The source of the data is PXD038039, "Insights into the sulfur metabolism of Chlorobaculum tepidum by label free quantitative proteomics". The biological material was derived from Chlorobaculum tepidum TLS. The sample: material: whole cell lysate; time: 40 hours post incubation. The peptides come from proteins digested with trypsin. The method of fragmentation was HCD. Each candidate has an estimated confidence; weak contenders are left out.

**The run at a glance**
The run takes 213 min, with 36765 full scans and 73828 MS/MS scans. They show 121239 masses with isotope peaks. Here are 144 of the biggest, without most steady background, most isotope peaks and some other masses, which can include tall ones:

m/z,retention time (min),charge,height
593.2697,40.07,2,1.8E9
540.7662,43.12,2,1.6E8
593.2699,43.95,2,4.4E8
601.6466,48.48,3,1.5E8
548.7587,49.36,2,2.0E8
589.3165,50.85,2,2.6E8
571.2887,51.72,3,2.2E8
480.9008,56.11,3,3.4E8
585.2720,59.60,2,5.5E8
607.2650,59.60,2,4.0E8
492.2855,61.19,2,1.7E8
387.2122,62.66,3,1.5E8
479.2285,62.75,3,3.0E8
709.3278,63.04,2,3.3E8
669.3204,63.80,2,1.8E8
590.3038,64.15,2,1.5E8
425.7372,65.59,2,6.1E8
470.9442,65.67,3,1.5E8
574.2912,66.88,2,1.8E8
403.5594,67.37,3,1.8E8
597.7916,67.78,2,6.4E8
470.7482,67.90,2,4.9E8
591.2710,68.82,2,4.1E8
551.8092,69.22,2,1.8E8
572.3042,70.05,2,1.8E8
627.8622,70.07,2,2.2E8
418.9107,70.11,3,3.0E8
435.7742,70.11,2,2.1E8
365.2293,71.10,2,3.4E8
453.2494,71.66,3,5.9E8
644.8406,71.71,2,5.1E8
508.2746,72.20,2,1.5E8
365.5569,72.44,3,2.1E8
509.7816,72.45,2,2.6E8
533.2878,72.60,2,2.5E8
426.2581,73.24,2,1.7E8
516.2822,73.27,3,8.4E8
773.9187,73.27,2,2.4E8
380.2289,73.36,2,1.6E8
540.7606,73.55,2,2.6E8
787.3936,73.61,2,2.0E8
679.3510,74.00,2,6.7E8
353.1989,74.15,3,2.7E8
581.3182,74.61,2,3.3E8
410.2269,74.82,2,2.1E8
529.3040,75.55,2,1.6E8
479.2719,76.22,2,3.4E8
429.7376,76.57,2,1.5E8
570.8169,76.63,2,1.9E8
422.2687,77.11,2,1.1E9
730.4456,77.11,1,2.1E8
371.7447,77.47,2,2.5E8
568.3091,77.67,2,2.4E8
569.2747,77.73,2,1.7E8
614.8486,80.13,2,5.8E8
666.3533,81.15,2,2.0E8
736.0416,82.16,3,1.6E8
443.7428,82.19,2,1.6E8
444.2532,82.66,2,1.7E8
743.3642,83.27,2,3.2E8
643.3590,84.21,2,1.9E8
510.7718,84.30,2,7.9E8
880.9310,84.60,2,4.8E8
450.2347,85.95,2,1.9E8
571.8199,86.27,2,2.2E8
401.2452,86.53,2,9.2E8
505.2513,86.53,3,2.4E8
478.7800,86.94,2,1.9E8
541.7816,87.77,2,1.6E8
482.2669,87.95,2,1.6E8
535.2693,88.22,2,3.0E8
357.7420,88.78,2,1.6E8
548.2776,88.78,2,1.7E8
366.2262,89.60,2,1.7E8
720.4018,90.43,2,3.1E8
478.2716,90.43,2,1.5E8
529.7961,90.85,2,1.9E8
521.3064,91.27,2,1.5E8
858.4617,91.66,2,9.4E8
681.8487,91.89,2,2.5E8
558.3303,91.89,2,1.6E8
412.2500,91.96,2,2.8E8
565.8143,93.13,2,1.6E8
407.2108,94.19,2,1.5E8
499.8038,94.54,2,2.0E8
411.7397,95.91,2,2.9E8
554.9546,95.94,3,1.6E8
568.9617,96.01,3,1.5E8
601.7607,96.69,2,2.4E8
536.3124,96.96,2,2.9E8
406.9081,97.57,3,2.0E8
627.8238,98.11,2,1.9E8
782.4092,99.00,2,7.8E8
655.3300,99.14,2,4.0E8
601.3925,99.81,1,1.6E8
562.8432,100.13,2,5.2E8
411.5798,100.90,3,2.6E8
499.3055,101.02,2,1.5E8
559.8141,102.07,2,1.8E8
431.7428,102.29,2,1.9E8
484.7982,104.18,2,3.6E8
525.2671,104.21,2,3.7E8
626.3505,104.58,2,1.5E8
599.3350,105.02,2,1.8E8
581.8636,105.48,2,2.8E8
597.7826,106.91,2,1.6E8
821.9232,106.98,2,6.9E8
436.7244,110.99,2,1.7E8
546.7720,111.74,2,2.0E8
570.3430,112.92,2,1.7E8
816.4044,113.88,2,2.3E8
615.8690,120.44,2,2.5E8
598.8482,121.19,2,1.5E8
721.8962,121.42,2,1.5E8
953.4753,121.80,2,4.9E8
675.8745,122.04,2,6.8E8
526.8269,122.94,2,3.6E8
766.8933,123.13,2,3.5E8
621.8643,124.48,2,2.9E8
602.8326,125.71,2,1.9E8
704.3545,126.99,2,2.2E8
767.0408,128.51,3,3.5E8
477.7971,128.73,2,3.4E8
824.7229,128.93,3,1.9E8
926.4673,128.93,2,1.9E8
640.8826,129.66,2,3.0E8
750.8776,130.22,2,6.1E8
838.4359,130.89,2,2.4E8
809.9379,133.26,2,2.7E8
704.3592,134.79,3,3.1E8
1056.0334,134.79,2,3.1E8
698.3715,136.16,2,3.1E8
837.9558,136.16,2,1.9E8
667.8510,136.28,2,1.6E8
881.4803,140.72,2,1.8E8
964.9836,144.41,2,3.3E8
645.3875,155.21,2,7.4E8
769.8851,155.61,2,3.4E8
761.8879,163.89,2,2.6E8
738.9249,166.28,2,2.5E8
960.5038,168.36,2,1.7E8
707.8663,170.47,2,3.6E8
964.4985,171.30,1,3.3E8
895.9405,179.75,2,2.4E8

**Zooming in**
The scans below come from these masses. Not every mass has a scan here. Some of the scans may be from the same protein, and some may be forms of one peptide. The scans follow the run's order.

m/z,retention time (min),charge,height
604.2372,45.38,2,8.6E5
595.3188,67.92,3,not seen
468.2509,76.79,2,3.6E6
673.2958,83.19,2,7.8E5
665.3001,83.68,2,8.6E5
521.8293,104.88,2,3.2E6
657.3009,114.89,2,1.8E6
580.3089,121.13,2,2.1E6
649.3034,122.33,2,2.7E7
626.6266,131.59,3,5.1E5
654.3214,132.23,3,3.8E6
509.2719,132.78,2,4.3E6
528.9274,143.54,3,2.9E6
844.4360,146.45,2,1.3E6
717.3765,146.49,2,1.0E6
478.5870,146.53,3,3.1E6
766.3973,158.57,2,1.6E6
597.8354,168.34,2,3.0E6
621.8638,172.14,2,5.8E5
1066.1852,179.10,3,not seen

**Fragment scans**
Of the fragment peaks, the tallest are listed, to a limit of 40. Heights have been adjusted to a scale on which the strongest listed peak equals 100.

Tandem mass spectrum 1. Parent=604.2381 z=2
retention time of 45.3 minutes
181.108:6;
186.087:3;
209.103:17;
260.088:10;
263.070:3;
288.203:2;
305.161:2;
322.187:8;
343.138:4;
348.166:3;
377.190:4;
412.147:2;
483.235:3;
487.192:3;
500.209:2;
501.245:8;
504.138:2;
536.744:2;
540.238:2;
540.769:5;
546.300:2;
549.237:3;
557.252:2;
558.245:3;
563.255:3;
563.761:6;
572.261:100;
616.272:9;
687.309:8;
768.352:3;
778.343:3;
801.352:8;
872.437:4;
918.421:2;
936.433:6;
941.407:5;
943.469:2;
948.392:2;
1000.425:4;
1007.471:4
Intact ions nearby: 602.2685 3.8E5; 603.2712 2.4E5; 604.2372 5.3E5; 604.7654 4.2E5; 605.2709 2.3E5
Peak labels: no assignments
Sequences that fit: no confident match

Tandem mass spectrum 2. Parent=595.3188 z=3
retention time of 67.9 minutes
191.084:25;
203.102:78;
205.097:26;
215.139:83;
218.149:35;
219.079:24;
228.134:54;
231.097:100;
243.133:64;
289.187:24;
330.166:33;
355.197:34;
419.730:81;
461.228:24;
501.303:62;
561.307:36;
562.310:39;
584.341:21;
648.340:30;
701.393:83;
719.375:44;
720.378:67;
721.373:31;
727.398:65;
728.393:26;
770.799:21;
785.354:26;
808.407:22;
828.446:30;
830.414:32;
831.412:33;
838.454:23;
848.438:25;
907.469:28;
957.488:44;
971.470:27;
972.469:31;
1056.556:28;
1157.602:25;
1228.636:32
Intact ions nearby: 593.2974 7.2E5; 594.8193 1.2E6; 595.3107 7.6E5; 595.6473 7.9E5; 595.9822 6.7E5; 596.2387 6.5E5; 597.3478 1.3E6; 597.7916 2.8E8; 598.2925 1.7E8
Peak labels: no assignments
Sequences that fit: no peptide assigned

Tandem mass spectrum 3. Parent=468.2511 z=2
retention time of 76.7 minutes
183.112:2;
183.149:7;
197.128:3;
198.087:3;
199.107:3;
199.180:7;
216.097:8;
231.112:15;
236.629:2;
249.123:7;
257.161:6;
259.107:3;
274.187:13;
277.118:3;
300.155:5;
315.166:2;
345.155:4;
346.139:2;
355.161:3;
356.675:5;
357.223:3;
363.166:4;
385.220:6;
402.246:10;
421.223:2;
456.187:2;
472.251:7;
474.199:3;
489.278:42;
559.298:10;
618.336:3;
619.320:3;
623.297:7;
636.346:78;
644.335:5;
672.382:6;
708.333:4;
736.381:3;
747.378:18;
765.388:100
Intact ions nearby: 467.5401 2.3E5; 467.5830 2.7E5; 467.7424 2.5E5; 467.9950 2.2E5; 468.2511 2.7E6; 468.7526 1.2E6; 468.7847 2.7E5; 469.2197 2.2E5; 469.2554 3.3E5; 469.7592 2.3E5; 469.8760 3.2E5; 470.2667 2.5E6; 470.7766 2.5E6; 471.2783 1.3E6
Peak labels: 765.39 is y6, 636.35 is y5, 489.28 is y4, 747.38 is y6-H2O, 274.19 is y2, 402.25 is y3, 216.10 is SQ internal, 249.12 is EF-CO internal, 472.25 is y4-NH3, 385.22 is y3-NH3, 257.16 is y2-NH3, 300.16 is b3, 363.17 is FSQ internal, 345.16 is FSQ-H2O internal, 259.11 is EF-H2O internal, 619.32 is y5-NH3, 618.34 is y5-H2O, 198.09 is SQ-H2O internal, 277.12 is EF internal, 236.63 is y4-NH3^2, 315.17 is SQV internal
Sequences that fit:
- GIEFSQVR, probability 99%
Protein: VWFA domain-containing protein (CT0062, Q8KGA6)

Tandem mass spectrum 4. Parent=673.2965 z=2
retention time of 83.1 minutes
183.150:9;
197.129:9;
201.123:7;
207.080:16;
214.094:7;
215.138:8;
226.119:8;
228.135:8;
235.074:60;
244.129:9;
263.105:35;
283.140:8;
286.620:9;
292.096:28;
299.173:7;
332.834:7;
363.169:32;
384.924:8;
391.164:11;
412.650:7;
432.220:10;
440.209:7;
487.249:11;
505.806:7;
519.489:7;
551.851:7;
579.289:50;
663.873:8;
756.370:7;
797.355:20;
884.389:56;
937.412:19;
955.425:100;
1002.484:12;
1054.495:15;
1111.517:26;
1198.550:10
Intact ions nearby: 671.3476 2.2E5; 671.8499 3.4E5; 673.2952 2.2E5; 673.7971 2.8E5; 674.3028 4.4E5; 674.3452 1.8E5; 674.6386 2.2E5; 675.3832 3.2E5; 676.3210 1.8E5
Peak labels: 955.43 is y7, 235.07 is b2, 884.39 is y6, 579.29 is y4, 363.17 is a4, 292.10 is b3, 1111.52 is y9, 797.36 is y5, 937.41 is y7-H2O, 207.08 is a2, 1054.50 is y8, 391.16 is b4, 1198.55 is y10, 432.22 is y3, 244.13 is SGV internal, 228.14 is GVA internal, 226.12 is SGV-H2O internal
Sequences that fit:
- M(ox)SGVASW(diox)FQER, probability 90%
Protein: Cytochrome bc complex cytochrome b subunit (petB, Q9F721)

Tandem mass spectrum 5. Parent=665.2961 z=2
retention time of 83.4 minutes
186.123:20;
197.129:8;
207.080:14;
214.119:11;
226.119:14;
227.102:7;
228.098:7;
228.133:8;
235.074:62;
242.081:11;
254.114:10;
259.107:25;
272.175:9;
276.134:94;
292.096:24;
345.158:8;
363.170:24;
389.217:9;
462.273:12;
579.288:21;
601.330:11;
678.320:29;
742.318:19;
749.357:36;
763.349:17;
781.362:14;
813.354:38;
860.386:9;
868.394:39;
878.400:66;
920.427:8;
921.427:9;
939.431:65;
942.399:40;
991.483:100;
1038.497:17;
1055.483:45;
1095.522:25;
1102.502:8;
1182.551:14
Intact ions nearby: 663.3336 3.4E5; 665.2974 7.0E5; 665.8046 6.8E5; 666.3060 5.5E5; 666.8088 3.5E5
Compared with scan 4, the neutral mass is about 16.00 Da lighter. Shared peaks include scan 4's b2, b3 and y4. Moved by the same mass: scan 4's y5 to 781.36, y6 to 868.39, y7 to 939.43, y8 to 1038.50, y9 to 1095.52.
Peak labels: 939.43 is y7, 235.07 is b2, 868.39 is y6, 1095.52 is y9, 292.10 is b3, 579.29 is y4, 763.35 is y5-H2O, 1038.50 is y8, 1182.55 is y10, 781.36 is y5, 207.08 is a2, 921.43 is y7-H2O, 228.13 is GVA internal, 228.10 is b3-CH4SO
Sequences that fit:
- M(ox)SGVASW(ox)FQER, probability 90%
Protein: Cytochrome bc complex cytochrome b subunit (petB, Q9F721)

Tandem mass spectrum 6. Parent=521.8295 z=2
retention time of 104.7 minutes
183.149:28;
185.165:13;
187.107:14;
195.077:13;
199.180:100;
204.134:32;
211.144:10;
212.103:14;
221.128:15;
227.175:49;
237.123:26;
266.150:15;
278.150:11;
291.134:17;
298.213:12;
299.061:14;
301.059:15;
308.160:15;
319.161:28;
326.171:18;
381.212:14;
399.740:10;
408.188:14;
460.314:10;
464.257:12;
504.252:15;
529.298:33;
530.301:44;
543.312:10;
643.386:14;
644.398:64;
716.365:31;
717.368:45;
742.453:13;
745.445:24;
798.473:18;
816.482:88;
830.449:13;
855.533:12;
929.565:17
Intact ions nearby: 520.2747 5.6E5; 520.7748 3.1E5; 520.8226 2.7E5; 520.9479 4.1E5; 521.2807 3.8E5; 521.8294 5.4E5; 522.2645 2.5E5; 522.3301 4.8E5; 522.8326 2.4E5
Peak labels: 199.18 is a2, 816.48 is y8, 644.40 is y6, 227.18 is b2, 745.45 is y7, 798.47 is y8-H2O, 929.57 is y9, 298.21 is b3, 399.74 is y8-H2O^2, 460.31 is y4
Sequences that fit:
- LLATPSLTVK, probability 99%
Protein: GTP 3',8-cyclase (moaA, P59038)

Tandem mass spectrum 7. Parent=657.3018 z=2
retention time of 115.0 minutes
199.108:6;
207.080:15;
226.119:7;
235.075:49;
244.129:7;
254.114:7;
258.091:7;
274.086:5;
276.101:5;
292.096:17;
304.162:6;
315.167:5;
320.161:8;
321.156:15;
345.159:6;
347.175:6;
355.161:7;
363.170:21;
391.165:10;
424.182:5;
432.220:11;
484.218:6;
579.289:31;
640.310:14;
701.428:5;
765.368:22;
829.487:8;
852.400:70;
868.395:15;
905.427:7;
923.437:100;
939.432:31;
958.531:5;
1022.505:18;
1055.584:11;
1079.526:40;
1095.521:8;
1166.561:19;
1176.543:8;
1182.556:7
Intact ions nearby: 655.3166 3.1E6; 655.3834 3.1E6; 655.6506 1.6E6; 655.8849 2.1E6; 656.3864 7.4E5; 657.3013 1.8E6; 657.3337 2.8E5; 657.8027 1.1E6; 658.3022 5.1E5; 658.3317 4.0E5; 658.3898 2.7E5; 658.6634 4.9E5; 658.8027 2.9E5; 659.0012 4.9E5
Against scan 5, the neutral mass is about 15.99 Da lighter. Recurring here: scan 5's b2, b3 and y4. Moved by the same mass: scan 5's y5 to 765.37, y6 to 852.40, y7 to 923.44, y8 to 1022.51, y9 to 1079.53.
Peak labels: 923.44 is y7, 852.40 is y6, 235.08 is b2, 1079.53 is y9, 579.29 is y4, 765.37 is y5, 363.17 is a4, 1166.56 is y10, 1022.51 is y8, 292.10 is b3, 207.08 is a2, 432.22 is y3, 391.17 is b4, 244.13 is SGV internal, 226.12 is SGV-H2O internal, 905.43 is y7-H2O, 304.16 is y2, 274.09 is b3-H2O, 315.17 is SGVA internal
Sequences that fit:
- M(ox)SGVASWFQER, probability 99%
Protein: Cytochrome bc complex cytochrome b subunit (petB, Q9F721)

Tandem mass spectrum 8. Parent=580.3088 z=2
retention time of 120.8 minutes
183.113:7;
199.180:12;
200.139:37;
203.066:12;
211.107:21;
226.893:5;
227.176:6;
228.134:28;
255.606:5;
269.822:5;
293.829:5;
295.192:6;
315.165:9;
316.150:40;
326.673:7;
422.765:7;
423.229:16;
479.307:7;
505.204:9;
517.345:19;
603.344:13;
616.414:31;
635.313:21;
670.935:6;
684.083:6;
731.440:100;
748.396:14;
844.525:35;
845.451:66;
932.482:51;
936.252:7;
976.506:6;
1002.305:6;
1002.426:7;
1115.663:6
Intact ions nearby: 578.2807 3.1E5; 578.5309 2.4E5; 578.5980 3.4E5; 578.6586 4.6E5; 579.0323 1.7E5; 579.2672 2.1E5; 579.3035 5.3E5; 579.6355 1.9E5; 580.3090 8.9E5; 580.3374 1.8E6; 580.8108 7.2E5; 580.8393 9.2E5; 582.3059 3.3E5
Peak labels: no assignments
Sequences that fit: not identified

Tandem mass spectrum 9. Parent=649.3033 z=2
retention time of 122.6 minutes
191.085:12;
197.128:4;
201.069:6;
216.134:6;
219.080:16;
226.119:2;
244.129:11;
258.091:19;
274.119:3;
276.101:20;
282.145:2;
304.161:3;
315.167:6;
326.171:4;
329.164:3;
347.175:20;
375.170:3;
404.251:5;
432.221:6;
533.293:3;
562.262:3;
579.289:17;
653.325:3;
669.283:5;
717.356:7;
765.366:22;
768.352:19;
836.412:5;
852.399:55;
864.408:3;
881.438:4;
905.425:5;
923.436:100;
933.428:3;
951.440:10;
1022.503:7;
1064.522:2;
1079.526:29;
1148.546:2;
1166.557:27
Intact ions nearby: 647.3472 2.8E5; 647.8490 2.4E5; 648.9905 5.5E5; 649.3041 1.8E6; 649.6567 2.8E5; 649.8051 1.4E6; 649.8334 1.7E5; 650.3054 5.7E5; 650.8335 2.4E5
Against scan 7, the neutral mass is about 16.00 Da lighter. Recurring here: scan 7's y3, y4, y5, y6, y7, y8, y9 and y10. Moved by the same mass: scan 7's b2 to 219.08, b3 to 276.10, b4 to 375.17.
Peak labels: 923.44 is y7, 852.40 is y6, 1079.53 is y9, 1166.56 is y10, 765.37 is y5, 276.10 is b3, 347.18 is a4, 258.09 is b3-H2O, 579.29 is y4, 219.08 is b2, 191.09 is a2, 244.13 is SGV internal, 1022.50 is y8, 315.17 is SGVA internal, 201.07 is b2-H2O, 432.22 is y3, 905.43 is y7-H2O, 375.17 is b4, 304.16 is y2, 562.26 is y4-NH3, 274.12 is SW internal, 226.12 is SGV-H2O internal, 1148.55 is y10-H2O
Sequences that fit:
- MSGVASWFQER, probability 99%
Protein: Cytochrome bc complex cytochrome b subunit (petB, Q9F721)

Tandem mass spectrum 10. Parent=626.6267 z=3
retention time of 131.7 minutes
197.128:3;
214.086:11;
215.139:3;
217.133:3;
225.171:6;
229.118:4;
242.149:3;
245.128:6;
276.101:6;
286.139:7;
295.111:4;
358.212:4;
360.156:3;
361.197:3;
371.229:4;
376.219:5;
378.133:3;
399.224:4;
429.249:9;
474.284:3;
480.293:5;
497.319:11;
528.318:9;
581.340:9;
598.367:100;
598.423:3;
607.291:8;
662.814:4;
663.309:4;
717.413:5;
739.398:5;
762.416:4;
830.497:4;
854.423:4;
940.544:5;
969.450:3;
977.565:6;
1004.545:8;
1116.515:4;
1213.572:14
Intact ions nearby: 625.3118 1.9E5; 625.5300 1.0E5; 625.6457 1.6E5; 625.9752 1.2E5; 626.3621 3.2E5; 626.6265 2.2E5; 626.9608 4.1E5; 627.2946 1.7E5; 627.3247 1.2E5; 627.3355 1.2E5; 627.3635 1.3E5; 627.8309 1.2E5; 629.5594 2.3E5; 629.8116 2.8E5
Peak labels: 1213.57 is y9, 607.29 is y9^2, 739.40 is y5, 1116.52 is y8, 295.11 is b2, 854.42 is y6, 360.16 is b3-CH4SO, 969.45 is y7, 361.20 is y2, 474.28 is y3
Sequences that fit:
- FM(ox)ELQPFDDHQIWR, probability 99%
Protein: GTP 3',8-cyclase (moaA, P59038)

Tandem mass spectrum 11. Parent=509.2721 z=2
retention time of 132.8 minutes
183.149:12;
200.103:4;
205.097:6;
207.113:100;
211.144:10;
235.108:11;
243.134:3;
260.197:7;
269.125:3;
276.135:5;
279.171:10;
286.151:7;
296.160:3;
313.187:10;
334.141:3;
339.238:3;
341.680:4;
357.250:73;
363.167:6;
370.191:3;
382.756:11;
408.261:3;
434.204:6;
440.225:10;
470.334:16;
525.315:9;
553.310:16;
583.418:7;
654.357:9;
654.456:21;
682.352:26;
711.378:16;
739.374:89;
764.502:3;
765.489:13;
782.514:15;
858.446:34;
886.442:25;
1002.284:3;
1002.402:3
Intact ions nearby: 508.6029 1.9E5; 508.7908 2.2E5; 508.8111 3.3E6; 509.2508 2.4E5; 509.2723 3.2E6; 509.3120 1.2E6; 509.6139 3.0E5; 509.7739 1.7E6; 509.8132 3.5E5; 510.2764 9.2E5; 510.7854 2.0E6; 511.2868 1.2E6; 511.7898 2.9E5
Peak labels: 739.37 is b7, 858.45 is a8, 682.35 is b6, 886.44 is b8, 711.38 is a7, 553.31 is b5, 440.23 is b4, 279.17 is y2, 654.36 is a6, 525.32 is a5, 286.15 is b2, 341.68 is b6^2, 370.19 is b7^2, 334.14 is EGF internal, 269.13 is b2-NH3
Sequences that fit:
- REPGLEGFL, probability 99%
Protein: Mannose-1-phosphate guanylyltransferase, putative (CT2159, Q8KAK1)
Another precursor seems to contribute: SFQAILPLK/2 at m/z 508.81, with 235.11 is b2, 260.20 is y2, 357.25 is y3, 363.17 is b3, 434.20 is b4, 470.33 is y4, 583.42 is y5, 654.46 is y6, 782.51 is y7

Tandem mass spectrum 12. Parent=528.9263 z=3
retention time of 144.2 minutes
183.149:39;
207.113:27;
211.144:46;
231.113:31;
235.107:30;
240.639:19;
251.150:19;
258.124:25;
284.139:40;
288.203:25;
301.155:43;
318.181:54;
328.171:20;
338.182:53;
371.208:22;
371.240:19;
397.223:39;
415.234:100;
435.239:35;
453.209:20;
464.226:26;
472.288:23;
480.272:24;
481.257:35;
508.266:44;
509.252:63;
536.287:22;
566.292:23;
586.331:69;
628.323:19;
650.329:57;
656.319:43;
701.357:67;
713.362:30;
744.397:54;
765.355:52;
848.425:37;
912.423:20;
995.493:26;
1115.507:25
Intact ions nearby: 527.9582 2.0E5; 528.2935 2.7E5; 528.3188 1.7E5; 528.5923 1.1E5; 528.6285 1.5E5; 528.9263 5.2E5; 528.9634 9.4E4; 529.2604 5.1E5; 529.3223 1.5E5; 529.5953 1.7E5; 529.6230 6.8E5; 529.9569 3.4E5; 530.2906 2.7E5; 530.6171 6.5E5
Peak labels: 586.33 is y6-CH4SO, 701.36 is y7-CH4SO, 509.25 is b4-NH3, 650.33 is y6, 765.36 is y7, 508.27 is b4-H2O, 656.32 is b5-NH3, 848.43 is y8-CH4SO, 435.24 is y3, 995.49 is y9-CH4SO, 288.20 is y2, 258.12 is b2-H2O, 472.29 is y4-CH4SO, 536.29 is y4, 371.21 is b3-H2O, 328.17 is b5-H2O^2, 912.42 is y8, 371.24 is y3-CH4SO
Sequences that fit:
- QFLHFFDGGTM(ox)IR, probability 99%
Protein: Mannose-1-phosphate guanylyltransferase, putative (CT2159, Q8KAK1)

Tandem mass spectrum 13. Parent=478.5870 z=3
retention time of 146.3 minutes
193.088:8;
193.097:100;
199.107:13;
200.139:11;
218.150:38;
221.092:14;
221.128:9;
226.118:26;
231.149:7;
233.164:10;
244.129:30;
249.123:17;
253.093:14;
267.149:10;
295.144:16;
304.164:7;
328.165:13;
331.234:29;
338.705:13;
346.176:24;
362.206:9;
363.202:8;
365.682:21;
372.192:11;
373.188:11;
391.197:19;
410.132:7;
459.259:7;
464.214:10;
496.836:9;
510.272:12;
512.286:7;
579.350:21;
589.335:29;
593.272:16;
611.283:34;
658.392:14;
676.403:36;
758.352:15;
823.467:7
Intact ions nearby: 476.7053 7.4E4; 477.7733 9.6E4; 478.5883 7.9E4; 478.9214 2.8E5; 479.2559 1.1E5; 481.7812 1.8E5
Peak labels: 193.10 is a2, 218.15 is y2, 676.40 is y6, 611.28 is b5, 244.13 is DK internal, 331.23 is y3, 346.18 is FPT internal, 579.35 is y5, 391.20 is DKF internal, 249.12 is TF internal, 593.27 is b5-H2O, 295.14 is FF internal, 758.35 is b6, 221.09 is b2, 658.39 is y6-H2O, 199.11 is PT internal, 328.17 is FPT-H2O internal, 338.71 is y6^2, 200.14 is y2-H2O, 267.15 is FF-CO internal, 464.21 is b4, 362.21 is TFL internal, 221.13 is TF-CO internal, 823.47 is y7, 459.26 is PTFL internal
Sequences that fit:
- GYDKFFPTFLAK, probability 99%
Protein: Cytochrome bc complex cytochrome b subunit (petB, Q9F721)

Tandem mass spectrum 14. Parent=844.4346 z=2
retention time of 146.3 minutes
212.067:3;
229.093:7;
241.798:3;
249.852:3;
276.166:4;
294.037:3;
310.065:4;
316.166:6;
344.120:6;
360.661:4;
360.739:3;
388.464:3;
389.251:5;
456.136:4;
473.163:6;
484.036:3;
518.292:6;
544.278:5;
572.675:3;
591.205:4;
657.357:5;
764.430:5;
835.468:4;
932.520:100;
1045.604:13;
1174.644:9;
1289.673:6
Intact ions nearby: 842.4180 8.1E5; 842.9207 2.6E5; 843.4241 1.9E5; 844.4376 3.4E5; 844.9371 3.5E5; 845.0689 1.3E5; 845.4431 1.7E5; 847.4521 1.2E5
Peak labels: 932.52 is y8, 1045.60 is y9, 1174.64 is y10, 229.09 is NN internal, 473.16 is NNDE internal, 344.12 is NND internal, 1289.67 is y11, 518.29 is y4, 316.17 is PAF internal, 544.28 is PAFVE internal, 764.43 is y6, 389.25 is y3, 657.36 is PAFVEL internal, 835.47 is y7, 276.17 is y2
Sequences that fit:
- GINNDEIPAFVELTR, probability 99%
Protein: GTP 3',8-cyclase (moaA, P59038)

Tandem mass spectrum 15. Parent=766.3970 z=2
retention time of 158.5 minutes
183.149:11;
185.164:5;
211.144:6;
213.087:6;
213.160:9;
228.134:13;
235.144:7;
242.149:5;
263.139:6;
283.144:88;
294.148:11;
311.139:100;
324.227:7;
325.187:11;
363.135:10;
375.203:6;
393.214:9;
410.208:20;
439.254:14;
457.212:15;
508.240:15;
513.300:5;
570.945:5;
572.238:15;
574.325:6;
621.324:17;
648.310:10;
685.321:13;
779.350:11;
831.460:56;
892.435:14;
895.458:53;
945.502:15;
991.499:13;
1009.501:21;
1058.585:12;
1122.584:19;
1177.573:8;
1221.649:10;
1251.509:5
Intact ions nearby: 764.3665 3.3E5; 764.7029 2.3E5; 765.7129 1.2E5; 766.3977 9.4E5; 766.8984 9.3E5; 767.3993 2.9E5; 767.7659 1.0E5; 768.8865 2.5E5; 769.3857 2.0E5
Peak labels: 311.14 is b2, 283.14 is a2, 831.46 is y7-CH4SO, 895.46 is y7, 1009.50 is y8, 410.21 is b3, 1122.58 is y9, 621.32 is y5-CH4SO, 508.24 is y4-CH4SO, 457.21 is y3, 572.24 is y4, 945.50 is y8-CH4SO, 439.25 is PIID internal, 228.13 is LN internal, 685.32 is y5, 991.50 is y8-H2O, 1058.59 is y9-CH4SO, 183.15 is PI-CO internal, 294.15 is y2, 325.19 is LNP internal, 1221.65 is y10, 393.21 is y3-CH4SO, 213.16 is VL internal, 324.23 is PII internal, 235.14 is YV-CO internal, 211.14 is PI internal, 263.14 is YV internal, 185.16 is VL-CO internal
Sequences that fit:
- FYVLNPIIDYM(ox)K, probability 99%
Protein: Cytochrome bc complex cytochrome b subunit (petB, Q9F721)

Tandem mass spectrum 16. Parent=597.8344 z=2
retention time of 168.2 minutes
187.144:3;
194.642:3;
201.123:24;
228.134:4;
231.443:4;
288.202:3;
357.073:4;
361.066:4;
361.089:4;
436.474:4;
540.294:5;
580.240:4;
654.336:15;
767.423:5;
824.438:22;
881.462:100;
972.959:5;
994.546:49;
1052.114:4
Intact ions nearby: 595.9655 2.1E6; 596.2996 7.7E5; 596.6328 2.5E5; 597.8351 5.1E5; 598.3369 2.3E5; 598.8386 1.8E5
Peak labels: 881.46 is y8, 994.55 is y9, 201.12 is b2, 824.44 is y7, 654.34 is y5, 767.42 is y6, 540.29 is y4, 228.13 is LN internal
Sequences that fit:
- SIIGGLNAFFR, probability 99%
Protein: VWFA domain-containing protein (CT0062, Q8KGA6)

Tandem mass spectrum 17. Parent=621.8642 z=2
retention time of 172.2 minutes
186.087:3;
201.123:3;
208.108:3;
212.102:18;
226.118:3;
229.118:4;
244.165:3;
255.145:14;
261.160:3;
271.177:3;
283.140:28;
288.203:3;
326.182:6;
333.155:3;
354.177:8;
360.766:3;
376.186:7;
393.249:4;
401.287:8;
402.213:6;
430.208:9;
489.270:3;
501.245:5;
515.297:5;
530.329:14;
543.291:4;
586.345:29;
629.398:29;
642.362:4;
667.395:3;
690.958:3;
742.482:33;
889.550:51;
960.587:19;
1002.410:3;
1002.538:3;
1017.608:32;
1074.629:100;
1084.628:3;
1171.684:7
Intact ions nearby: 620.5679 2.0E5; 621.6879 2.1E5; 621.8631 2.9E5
Peak labels: 1074.63 is y10, 889.55 is y7, 742.48 is y6, 1017.61 is y9, 586.35 is y11^2, 629.40 is y5, 283.14 is b4, 960.59 is y8, 212.10 is PGG internal, 530.33 is y4, 255.15 is a4, 430.21 is PGGAF internal, 401.29 is y3, 354.18 is b5, 1171.68 is y11, 326.18 is a5, 501.25 is b6, 229.12 is VE internal, 543.29 is PGGAFL internal, 201.12 is VE-CO internal, 333.16 is GGAF internal, 186.09 is GGA internal, 226.12 is b3, 489.27 is FLVE internal, 261.16 is FL internal, 288.20 is y2, 271.18 is y2-NH3, 208.11 is b3-H2O
Sequences that fit:
- APGGAFLVEILR, probability 99%
Protein: Cytochrome bc complex cytochrome b subunit (petB, Q9F721)

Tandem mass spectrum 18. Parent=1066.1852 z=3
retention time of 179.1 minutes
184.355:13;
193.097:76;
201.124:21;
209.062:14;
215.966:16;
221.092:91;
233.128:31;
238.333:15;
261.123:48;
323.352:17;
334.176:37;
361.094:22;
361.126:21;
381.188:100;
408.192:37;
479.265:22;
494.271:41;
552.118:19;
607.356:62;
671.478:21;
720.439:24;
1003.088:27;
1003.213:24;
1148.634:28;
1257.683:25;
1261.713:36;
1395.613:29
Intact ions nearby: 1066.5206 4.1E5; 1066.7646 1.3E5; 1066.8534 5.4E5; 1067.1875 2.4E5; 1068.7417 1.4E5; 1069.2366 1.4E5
Peak labels: no assignments
Sequences that fit: unidentified

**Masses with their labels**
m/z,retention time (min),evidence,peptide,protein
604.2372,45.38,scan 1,unknown,-
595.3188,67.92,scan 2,unknown,-
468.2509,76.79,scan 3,GIEFSQVR,VWFA domain-containing protein (Q8KGA6)
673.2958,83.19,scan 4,M(ox)SGVASW(diox)FQER,petB
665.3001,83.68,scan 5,M(ox)SGVASW(ox)FQER,petB
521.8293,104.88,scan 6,LLATPSLTVK,moaA
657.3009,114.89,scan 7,M(ox)SGVASWFQER,petB
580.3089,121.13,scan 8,unknown,-
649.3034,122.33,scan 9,MSGVASWFQER,petB
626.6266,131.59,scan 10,FM(ox)ELQPFDDHQIWR,moaA
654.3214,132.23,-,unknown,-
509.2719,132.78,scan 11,REPGLEGFL,"Mannose-1-phosphate guanylyltransferase, putative (Q8KAK1)"
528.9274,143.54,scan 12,QFLHFFDGGTM(ox)IR,"Mannose-1-phosphate guanylyltransferase, putative (Q8KAK1)"
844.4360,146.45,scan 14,GINNDEIPAFVELTR,moaA
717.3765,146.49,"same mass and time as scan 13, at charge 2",GYDKFFPTFLAK,petB
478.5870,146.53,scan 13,GYDKFFPTFLAK,petB
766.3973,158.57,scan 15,FYVLNPIIDYM(ox)K,petB
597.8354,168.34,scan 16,SIIGGLNAFFR,VWFA domain-containing protein (Q8KGA6)
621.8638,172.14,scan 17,APGGAFLVEILR,petB
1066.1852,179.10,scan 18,unknown,-

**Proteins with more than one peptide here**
- Scans 3 and 16: 2 peptides of VWFA domain-containing protein (CT0062, Q8KGA6). These scans cover residues 54-61 and 291-301 of its 307 residues.
- Scans 4, 5, 7, 9, 13, 15 and 17: 4 peptides of Cytochrome bc complex cytochrome b subunit (petB, Q9F721). These scans cover residues 72-94, 231-242 and 297-308 of its 428 residues.
- Scans 6, 10 and 14: 3 peptides of GTP 3',8-cyclase (moaA, P59038). These scans cover residues 153-162, 170-184 and 192-205 of its 330 residues.
- Scans 11 and 12: 2 peptides of Mannose-1-phosphate guanylyltransferase, putative (CT2159, Q8KAK1). These scans cover residues 33-45 and 366-374 of its 374 residues.